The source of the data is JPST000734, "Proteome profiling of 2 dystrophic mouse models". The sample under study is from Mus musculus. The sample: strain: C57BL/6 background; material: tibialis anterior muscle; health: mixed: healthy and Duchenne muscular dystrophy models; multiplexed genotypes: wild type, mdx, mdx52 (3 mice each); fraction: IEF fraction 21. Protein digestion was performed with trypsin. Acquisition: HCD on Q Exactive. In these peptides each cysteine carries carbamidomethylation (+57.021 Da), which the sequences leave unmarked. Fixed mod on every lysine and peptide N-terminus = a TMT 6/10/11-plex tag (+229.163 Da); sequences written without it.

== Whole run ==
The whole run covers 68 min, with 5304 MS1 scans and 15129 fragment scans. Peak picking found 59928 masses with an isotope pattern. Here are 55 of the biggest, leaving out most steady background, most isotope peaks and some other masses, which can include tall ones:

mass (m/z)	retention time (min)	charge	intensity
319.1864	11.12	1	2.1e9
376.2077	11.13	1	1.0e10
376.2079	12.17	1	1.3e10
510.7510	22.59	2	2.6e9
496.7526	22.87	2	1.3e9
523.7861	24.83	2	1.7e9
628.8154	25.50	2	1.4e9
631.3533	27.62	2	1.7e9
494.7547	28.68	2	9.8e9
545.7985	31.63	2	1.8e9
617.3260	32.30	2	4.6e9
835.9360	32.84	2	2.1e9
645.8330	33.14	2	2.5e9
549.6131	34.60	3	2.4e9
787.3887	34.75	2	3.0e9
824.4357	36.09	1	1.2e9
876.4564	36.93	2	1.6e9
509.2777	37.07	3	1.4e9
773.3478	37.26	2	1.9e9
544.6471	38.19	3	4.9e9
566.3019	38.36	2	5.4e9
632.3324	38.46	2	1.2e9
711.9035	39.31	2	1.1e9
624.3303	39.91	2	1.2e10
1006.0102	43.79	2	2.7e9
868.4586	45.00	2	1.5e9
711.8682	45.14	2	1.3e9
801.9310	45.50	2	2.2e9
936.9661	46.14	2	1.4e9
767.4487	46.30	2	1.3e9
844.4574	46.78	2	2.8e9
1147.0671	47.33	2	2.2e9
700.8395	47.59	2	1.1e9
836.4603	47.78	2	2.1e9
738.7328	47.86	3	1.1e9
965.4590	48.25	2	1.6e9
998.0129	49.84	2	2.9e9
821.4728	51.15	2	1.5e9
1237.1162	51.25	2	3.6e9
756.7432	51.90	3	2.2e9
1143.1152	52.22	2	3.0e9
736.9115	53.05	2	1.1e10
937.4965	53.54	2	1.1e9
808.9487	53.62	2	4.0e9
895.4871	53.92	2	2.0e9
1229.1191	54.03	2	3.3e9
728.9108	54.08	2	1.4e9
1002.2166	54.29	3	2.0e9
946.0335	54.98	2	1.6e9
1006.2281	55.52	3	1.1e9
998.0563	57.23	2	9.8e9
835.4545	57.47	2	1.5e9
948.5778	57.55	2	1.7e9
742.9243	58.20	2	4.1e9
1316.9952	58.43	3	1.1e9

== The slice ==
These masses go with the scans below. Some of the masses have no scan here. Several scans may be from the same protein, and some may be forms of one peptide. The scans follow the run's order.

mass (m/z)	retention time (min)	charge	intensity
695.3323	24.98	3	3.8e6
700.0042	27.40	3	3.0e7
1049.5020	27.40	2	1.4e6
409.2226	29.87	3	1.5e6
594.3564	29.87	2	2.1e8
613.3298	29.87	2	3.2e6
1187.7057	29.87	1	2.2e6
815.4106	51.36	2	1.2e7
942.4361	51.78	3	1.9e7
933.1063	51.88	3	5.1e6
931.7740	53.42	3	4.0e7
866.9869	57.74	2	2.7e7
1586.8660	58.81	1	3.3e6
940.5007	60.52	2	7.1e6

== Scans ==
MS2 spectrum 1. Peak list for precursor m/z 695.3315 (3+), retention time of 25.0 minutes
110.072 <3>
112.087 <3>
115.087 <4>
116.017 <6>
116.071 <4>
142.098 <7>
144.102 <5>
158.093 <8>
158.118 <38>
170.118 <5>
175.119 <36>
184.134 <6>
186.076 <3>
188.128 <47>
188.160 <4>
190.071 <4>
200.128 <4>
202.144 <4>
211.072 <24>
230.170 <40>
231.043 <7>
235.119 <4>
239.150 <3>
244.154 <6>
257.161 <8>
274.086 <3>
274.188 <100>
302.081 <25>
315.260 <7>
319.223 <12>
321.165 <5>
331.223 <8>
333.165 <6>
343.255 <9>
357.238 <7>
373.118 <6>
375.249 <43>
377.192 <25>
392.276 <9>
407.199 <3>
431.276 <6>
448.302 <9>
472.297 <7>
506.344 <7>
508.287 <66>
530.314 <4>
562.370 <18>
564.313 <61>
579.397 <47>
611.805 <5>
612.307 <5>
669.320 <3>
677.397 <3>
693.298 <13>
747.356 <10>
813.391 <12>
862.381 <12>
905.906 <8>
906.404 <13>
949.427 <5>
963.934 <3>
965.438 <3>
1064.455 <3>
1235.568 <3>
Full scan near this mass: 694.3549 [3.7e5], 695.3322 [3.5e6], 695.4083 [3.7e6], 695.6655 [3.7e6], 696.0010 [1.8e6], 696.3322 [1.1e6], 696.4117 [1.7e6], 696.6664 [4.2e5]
Interpreted peaks: 175.119 y1, 274.188 y2, 693.298 y6, 611.805 y9++, 669.320 y10++, 343.255 b1, 472.297 b2, 747.356 b4, 862.381 b5, 905.906 b12++, 158.093 y1-NH3, 257.161 y2-NH3, 315.260 a1, 530.314 int. DKG, 112.087 Imm-R-NH3, 230.170 intact tag, 612.307 y9++ M+1, 906.404 b12++ M+1
Top hit: IECDDKGDGSCDVR (confidence 99%)
Source protein: Filamin-C (Flnc, Q8VHX6) (or a close relative)

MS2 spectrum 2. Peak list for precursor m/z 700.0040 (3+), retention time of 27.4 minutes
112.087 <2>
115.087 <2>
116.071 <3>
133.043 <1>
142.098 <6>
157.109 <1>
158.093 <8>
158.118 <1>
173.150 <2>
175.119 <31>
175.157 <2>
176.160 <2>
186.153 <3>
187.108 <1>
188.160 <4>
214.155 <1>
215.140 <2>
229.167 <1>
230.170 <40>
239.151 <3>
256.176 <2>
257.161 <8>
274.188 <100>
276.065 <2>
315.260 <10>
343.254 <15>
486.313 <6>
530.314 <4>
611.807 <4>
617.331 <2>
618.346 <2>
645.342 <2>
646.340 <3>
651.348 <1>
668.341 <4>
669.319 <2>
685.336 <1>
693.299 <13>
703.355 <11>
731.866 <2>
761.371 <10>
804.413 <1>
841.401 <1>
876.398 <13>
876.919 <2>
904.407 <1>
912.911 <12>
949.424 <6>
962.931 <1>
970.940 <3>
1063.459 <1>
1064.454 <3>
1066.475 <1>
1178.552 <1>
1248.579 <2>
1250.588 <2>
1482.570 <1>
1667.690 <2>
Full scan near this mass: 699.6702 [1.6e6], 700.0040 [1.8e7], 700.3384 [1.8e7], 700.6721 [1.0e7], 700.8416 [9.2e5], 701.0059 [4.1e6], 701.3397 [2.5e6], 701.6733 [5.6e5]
Relative to scan 1, the neutral mass is about 14.02 Da heavier. Recurring here: that scan's b1, y1, y2, y6, y9++ and y10++. Shifted by that mass, divided by the ion's charge: that scan's b2 to 486.313, b4 to 761.371, b5 to 876.398, b12++ to 912.911.
Interpreted peaks: 175.119 y1, 274.188 y2, 693.299 y6, 611.807 y9++, 669.319 y10++, 343.254 b1, 486.313 b2, 646.340 b3, 761.371 b4, 876.398 b5, 617.331 b6++, 703.355 b8++, 731.866 b9++, 912.911 b12++, 157.109 y1-H2O, 158.093 y1-NH3, 256.176 y2-H2O, 257.161 y2-NH3, 904.407 b12-NH3++, 315.260 a1, 618.346 a3, 276.065 int. CD, 530.314 int. DKG, 645.342 int. DDKG, 112.087 Imm-R-NH3, 133.043 Imm-C(cam), 230.170 intact tag
Top hit: IE(+14.02)CDDKGDGSCDVR (confidence 90%)
Source protein: Filamin-C (Flnc, Q8VHX6) (or a close relative)

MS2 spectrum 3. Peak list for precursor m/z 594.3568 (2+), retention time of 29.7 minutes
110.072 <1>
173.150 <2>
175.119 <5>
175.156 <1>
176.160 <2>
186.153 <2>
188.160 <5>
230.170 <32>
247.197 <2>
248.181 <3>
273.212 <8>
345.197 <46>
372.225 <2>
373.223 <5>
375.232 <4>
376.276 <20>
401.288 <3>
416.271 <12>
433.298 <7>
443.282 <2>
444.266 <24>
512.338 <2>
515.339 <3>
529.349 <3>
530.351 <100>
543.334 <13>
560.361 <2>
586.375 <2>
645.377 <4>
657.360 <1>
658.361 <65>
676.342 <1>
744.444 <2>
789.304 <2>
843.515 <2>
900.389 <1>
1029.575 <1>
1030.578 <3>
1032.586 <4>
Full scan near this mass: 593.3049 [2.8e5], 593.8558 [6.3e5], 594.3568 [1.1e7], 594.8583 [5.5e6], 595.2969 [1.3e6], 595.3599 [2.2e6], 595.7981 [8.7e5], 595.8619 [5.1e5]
Interpreted peaks: 376.276 y1, 433.298 y2, 530.351 y3, 645.377 y4, 744.444 y5, 843.515 y6, 345.197 b1, 444.266 b2, 543.334 b3, 658.361 b4, 512.338 y3-H2O, 416.271 a2, 515.339 a3, 230.170 intact tag
Top hit: DVVDPGK (confidence 99%)
Source protein: Filamin-C (Flnc, Q8VHX6)

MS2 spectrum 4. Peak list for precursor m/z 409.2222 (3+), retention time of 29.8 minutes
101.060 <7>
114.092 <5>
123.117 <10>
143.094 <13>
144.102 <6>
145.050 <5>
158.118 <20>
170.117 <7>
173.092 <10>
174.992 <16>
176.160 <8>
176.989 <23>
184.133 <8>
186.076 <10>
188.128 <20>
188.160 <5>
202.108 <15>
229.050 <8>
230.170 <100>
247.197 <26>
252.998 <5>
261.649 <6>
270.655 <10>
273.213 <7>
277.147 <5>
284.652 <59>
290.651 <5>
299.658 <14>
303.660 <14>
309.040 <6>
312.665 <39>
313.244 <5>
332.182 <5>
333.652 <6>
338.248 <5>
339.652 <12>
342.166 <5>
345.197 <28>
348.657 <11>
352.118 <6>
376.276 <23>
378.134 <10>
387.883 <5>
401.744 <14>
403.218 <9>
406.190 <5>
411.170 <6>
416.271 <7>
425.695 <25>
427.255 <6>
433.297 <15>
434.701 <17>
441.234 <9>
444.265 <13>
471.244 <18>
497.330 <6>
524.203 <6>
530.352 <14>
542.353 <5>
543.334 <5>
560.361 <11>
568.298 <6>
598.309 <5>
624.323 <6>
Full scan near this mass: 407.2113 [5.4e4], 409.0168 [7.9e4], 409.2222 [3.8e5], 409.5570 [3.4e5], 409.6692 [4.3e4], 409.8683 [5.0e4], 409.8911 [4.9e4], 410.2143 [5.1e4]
Against scan 3, this peptide measures about 37.95 Da heavier. Shared peaks include scan 3's b1, b2, b3, y1, y2 and y3.
Interpreted peaks: 376.276 y1, 433.297 y2, 530.352 y3, 342.166 y4++, 441.234 y6++, 345.197 b1, 444.265 b2, 543.334 b3, 333.652 y4-NH3++, 416.271 a2, 403.218 precursor-H2O+++, 230.170 intact tag
Top hit: DVVDPGK and a calcium ion in place of two protons (+37.947 Da), position not fixed by the fragments (confidence 90%)
Source protein: Filamin-C (Flnc, Q8VHX6)

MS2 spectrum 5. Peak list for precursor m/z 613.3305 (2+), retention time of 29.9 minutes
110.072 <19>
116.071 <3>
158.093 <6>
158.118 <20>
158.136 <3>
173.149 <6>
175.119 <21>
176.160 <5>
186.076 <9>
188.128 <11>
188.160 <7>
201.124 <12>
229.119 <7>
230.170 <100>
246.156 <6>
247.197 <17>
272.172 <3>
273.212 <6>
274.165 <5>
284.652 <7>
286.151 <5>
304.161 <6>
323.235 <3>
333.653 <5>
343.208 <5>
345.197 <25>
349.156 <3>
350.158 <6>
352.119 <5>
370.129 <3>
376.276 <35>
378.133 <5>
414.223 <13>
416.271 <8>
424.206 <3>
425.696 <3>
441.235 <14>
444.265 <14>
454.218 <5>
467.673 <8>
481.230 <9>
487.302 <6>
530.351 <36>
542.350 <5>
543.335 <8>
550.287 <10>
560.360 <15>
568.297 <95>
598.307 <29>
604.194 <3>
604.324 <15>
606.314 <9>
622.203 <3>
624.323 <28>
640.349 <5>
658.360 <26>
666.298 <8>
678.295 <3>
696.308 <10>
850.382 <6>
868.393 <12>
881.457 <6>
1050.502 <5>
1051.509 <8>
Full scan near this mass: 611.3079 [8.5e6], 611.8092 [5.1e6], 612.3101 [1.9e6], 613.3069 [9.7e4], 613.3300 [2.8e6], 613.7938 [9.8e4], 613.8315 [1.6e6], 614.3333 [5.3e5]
The same neutral mass as scan 4, in a different charge state and at about the same time. The peaks in common include that scan's b1, b2, b3, y1, y3 and y6++.
Interpreted peaks: 376.276 y1, 530.351 y3, 881.457 y6, 441.235 y6++, 345.197 b1, 444.265 b2, 543.335 b3, 696.308 b4, 850.382 b6, 666.298 y4-NH3, 333.653 y4-NH3++, 678.295 b4-H2O, 416.271 a2, 604.324 precursor-H2O++, 352.119 int. VVD(+37.95), 230.170 intact tag
Top hit: DVVDPGK plus a calcium ion in place of two protons (+37.947 Da), site not determined (confidence 90%)
Source protein: Filamin-C (Flnc, Q8VHX6)

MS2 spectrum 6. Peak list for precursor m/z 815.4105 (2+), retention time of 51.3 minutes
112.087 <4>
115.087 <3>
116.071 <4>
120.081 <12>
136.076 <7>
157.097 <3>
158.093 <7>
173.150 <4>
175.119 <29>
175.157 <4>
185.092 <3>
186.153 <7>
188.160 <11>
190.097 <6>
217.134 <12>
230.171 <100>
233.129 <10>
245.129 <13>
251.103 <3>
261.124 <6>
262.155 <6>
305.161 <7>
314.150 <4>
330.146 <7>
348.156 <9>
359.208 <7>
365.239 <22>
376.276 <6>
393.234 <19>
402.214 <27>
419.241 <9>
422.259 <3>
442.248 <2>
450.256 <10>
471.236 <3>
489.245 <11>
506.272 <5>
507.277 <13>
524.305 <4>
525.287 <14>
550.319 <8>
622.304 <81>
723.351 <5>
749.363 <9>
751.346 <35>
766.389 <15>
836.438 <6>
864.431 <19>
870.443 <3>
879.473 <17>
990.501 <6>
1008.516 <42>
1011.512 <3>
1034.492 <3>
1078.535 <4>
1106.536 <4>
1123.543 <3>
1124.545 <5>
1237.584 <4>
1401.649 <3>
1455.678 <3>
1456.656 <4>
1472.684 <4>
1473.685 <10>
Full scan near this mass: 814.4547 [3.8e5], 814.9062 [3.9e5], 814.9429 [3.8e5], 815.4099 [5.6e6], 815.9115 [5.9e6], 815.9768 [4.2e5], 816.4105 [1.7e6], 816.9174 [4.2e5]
Interpreted peaks: 175.119 y1, 419.241 y3, 506.272 y4, 766.389 y6, 879.473 y7, 1008.516 y8, 1123.543 y9, 1237.584 y11, 393.234 b1, 450.256 b2, 507.277 b3, 622.304 b4, 751.346 b5, 864.431 b6, 1124.545 b8, 158.093 y1-NH3, 305.161 y2-NH3, 402.214 y3-NH3, 489.245 y4-NH3, 749.363 y6-NH3, 990.501 y8-H2O, 1106.536 b8-H2O, 365.239 a1, 422.259 a2, 723.351 a5, 836.438 a6, 157.097 int. SP-CO, 185.092 int. SP, 217.134 int. PF-CO, 233.129 int. PY-CO, 245.129 int. PF, 251.103 int. YS, 261.124 int. PY, 330.146 int. PYS-H2O, 348.156 int. PYS, 112.087 Imm-R-NH3, 120.081 Imm-F, 136.076 Imm-Y, 230.171 intact tag
Top hit: YGGDEIPYSPFR (confidence 99%)
Source protein: Filamin-C (Flnc, Q8VHX6)

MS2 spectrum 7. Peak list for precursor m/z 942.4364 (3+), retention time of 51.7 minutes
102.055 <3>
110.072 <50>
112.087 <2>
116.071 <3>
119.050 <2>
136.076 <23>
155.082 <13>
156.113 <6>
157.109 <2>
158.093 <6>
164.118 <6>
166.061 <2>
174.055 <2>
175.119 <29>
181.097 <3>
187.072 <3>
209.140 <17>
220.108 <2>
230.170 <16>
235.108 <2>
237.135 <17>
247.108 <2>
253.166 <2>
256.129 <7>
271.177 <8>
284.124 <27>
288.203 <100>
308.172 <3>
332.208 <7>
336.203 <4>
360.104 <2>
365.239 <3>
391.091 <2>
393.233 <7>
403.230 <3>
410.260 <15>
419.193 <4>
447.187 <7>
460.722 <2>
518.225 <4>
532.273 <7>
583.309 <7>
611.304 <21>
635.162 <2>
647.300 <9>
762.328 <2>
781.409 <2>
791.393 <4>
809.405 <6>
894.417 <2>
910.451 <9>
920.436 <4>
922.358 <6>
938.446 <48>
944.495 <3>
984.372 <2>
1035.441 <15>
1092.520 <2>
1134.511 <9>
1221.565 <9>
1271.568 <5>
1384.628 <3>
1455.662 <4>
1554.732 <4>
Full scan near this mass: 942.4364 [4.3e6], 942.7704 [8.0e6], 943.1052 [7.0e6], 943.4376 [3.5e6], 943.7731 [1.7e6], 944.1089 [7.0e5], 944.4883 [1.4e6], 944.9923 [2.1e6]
Interpreted peaks: 175.119 y1, 288.203 y2, 403.230 y3, 532.273 y4, 647.300 y5, 762.328 y6, 922.358 y7, 1035.441 y8, 518.225 y8++, 1134.511 y9, 1271.568 y10, 393.233 b1, 611.304 b2, 809.405 b4, 938.446 b5, 1092.520 b7, 1221.565 b8, 1384.628 b9, 1455.662 b10, 1554.732 b11, 157.109 y1-H2O, 158.093 y1-NH3, 271.177 y2-NH3, 791.393 b4-H2O, 920.436 b5-H2O, 365.239 a1, 583.309 a2, 781.409 a4, 910.451 a5, 155.082 int. PG, 187.072 int. GE, 209.140 int. VH-CO, 235.108 int. YA, 237.135 int. VH, 284.124 int. EPG, 308.172 int. AVH, 336.203 int. VHV, 360.104 int. DDE, 391.091 int. CDD, 447.187 int. PGEY, 102.055 Imm-E, 110.072 Imm-H, 112.087 Imm-R-NH3, 136.076 Imm-Y, 230.170 intact tag
Top hit: YW(+31.99)PTEPGEYAVHVICDDEDIR (confidence 90%)
Source protein: Filamin-C (Flnc, Q8VHX6)

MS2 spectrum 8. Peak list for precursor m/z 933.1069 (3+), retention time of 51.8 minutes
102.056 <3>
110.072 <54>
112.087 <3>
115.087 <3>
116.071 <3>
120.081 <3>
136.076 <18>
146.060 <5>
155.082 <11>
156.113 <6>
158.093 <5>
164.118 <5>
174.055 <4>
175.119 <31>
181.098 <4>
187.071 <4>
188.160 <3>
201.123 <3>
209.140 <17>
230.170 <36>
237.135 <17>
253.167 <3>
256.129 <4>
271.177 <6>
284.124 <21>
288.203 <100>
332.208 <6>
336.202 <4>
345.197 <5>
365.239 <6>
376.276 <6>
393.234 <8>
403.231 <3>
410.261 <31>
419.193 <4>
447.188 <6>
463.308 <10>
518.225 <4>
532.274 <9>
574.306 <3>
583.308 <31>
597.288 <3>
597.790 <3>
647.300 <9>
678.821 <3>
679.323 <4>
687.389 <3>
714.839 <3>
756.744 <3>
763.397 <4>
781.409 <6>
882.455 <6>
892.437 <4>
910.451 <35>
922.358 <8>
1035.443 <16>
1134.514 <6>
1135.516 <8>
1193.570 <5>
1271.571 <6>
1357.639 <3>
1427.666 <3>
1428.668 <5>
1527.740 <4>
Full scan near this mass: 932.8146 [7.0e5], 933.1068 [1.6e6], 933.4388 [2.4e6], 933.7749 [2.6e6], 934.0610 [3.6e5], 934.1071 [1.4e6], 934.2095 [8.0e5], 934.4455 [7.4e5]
Compared with scan 7, the neutral mass is about 27.99 Da lighter. Shared peaks include that scan's y3, y4, y5, y7, y8, y8++, y9 and y10. Shifted by that mass: scan 7's b2 to 583.308, b4 to 781.409, b5 to 910.451, b8 to 1193.570, b10 to 1427.666.
Interpreted peaks: 175.119 y1, 288.203 y2, 403.231 y3, 532.274 y4, 647.300 y5, 922.358 y7, 1035.443 y8, 518.225 y8++, 1134.514 y9, 1271.571 y10, 393.234 b1, 583.308 b2, 781.409 b4, 910.451 b5, 1193.570 b8, 1427.666 b10, 158.093 y1-NH3, 271.177 y2-NH3, 763.397 b4-H2O, 892.437 b5-H2O, 365.239 a1, 882.455 a5, 155.082 int. PG, 187.071 int. GE, 209.140 int. VH-CO, 237.135 int. VH, 284.124 int. EPG, 336.202 int. VHV, 447.188 int. PGEY, 102.056 Imm-E, 110.072 Imm-H, 112.087 Imm-R-NH3, 136.076 Imm-Y, 230.170 intact tag, 1135.516 y9 M+1, 1428.668 b10 M+1
Top hit: YW(+3.99)PTEPGEYAVHVICDDEDIR (confidence 90%)
Source protein: Filamin-C (Flnc, Q8VHX6)

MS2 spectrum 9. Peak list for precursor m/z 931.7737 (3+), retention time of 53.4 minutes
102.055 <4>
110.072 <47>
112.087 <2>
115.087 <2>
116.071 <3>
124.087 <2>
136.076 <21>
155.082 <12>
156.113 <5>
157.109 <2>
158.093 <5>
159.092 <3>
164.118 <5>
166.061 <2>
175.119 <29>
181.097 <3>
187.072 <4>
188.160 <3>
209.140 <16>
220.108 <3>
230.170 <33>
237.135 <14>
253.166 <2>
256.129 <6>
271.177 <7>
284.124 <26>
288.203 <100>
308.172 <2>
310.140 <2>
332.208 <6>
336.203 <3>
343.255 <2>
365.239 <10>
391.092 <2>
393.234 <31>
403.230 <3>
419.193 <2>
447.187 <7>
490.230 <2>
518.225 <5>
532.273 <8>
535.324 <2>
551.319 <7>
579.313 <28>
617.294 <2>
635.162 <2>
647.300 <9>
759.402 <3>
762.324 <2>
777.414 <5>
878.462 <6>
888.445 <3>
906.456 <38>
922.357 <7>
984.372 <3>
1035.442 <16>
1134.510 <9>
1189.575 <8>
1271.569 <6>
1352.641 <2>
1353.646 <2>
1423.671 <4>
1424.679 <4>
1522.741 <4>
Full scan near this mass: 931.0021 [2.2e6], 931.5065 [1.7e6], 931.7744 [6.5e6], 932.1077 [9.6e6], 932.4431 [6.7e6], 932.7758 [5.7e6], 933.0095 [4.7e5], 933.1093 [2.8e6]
Against scan 8, the neutral mass is about 4.00 Da lighter. The peaks in common include scan 8's y3, y4, y5, y7, y8, y8++, y9 and y10. Shifted by that mass: scan 8's b2 to 579.313, b4 to 777.414, b5 to 906.456, b8 to 1189.575, b10 to 1423.671.
Interpreted peaks: 175.119 y1, 288.203 y2, 403.230 y3, 532.273 y4, 647.300 y5, 762.324 y6, 922.357 y7, 1035.442 y8, 518.225 y8++, 1134.510 y9, 1271.569 y10, 393.234 b1, 579.313 b2, 777.414 b4, 906.456 b5, 1189.575 b8, 1352.641 b9, 1423.671 b10, 1522.741 b11, 157.109 y1-H2O, 158.093 y1-NH3, 271.177 y2-NH3, 759.402 b4-H2O, 888.445 b5-H2O, 365.239 a1, 551.319 a2, 878.462 a5, 155.082 int. PG, 187.072 int. GE, 209.140 int. VH-CO, 237.135 int. VH, 284.124 int. EPG, 308.172 int. AVH, 336.203 int. VHV, 391.092 int. CDD, 447.187 int. PGEY, 617.294 int. PGEYAV, 102.055 Imm-E, 110.072 Imm-H, 112.087 Imm-R-NH3, 136.076 Imm-Y, 159.092 Imm-W, 230.170 intact tag, 1353.646 b9 M+1, 1424.679 b10 M+1
Top hit: YWPTEPGEYAVHVICDDEDIR (confidence 99%)
Source protein: Filamin-C (Flnc, Q8VHX6)

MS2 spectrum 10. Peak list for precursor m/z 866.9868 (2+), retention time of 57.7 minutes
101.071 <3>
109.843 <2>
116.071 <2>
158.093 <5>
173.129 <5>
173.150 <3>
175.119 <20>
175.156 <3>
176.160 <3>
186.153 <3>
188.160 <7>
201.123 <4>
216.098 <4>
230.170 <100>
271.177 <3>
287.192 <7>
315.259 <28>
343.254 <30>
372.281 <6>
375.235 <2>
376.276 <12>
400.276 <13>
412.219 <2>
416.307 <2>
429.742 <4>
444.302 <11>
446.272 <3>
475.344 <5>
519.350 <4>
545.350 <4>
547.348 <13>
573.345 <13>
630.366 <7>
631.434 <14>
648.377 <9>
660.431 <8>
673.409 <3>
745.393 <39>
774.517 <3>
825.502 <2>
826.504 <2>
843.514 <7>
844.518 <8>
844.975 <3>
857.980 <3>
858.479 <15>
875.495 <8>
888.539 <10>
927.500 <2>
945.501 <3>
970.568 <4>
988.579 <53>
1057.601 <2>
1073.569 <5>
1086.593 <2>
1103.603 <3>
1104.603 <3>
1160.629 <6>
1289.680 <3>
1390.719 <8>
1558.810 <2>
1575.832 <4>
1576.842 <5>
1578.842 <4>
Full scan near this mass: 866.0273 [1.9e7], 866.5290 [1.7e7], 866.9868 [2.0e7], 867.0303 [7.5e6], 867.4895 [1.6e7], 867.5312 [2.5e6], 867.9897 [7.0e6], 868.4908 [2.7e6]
Interpreted peaks: 175.119 y1, 375.235 y3, 446.272 y4, 875.495 y8, 988.579 y9, 1103.603 y10, 1160.629 y11, 1289.680 y12, 1390.719 y13, 343.254 b1, 444.302 b2, 573.345 b3, 630.366 b4, 745.393 b5, 858.479 b6, 945.501 b7, 1073.569 b8, 158.093 y1-NH3, 271.177 y2-NH3, 429.742 y8-NH3++, 970.568 y9-H2O, 927.500 b7-H2O, 315.259 a1, 416.307 a2, 545.350 a3, 857.980 precursor-H2O++, 173.129 int. LS-CO, 201.123 int. LS, 216.098 int. SQ, 101.071 Imm-Q, 230.170 intact tag, 1104.603 y10 M+1
Top hit: ITEGDLSQLTASIR (confidence 99%)
Source protein: Filamin-C (Flnc, Q8VHX6)

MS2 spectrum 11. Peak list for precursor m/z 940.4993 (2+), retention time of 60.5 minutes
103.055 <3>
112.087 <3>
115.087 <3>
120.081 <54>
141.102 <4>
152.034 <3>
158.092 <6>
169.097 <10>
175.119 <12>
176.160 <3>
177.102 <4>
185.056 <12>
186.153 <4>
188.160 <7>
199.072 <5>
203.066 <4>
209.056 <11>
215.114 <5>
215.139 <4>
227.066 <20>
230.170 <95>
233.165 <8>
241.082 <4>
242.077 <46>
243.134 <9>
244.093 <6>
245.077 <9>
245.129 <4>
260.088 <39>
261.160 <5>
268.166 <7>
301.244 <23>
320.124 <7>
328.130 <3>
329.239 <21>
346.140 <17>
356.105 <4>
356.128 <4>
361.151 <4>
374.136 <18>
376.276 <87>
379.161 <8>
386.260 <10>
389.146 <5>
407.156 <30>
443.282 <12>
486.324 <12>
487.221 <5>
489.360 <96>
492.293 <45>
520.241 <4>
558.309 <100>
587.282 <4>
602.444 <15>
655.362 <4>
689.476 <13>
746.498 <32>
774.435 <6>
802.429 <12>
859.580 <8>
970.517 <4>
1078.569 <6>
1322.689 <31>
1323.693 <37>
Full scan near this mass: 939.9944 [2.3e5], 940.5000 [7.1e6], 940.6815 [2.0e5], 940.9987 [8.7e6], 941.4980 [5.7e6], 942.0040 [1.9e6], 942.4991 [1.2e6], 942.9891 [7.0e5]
Interpreted peaks: 175.119 y1, 492.293 y4, 1078.569 y10, 1322.689 y12, 329.239 b1, 386.260 b2, 443.282 b3, 558.309 b4, 655.362 b5, 802.429 b6, 970.517 b8, 158.092 y1-NH3, 215.114 y2-NH3, 301.244 a1, 774.435 a6, 268.166 int. PAV, 320.124 int. FGD, 587.282 int. PAVFGD, 112.087 Imm-R-NH3, 120.081 Imm-F, 230.170 intact tag, 1323.693 y12 M+1
Top hit: VGGDPFPAVFGDFLGR (confidence 99%)
Source protein: Filamin-C (Flnc, Q8VHX6)

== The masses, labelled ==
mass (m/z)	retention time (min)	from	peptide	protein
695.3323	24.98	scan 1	IECDDKGDGSCDVR	Flnc (or a close relative)
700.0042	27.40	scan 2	IE(+14.02)CDDKGDGSCDVR	Flnc (or a close relative)
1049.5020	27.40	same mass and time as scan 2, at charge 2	IE(+14.02)CDDKGDGSCDVR	Flnc (or a close relative)
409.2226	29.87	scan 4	DVVDPGK with a calcium ion in place of two protons (+37.947 Da) (unlocalised)	Flnc
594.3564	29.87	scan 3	DVVDPGK	Flnc
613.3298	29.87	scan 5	DVVDPGK and a calcium ion in place of two protons (+37.947 Da), position not fixed by the fragments	Flnc
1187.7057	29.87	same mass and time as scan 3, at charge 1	DVVDPGK	Flnc
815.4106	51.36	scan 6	YGGDEIPYSPFR	Flnc
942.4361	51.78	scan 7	YW(+31.99)PTEPGEYAVHVICDDEDIR	Flnc
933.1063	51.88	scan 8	YW(+3.99)PTEPGEYAVHVICDDEDIR	Flnc
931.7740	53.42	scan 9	YWPTEPGEYAVHVICDDEDIR	Flnc
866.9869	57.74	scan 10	ITEGDLSQLTASIR	Flnc
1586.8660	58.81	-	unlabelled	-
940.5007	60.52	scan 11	VGGDPFPAVFGDFLGR	Flnc

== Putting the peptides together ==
- Scans 1, 2, 3, 4, 5, 6, 7, 8, 9, 10 and 11: 6 peptides of Filamin-C (Flnc, Q8VHX6). These scans cover residues 617-651, 1440-1446, 1617-1628, 1970-1983 and 2214-2229 of its 2726 residues. 1 of the peptides could also come from a close relative.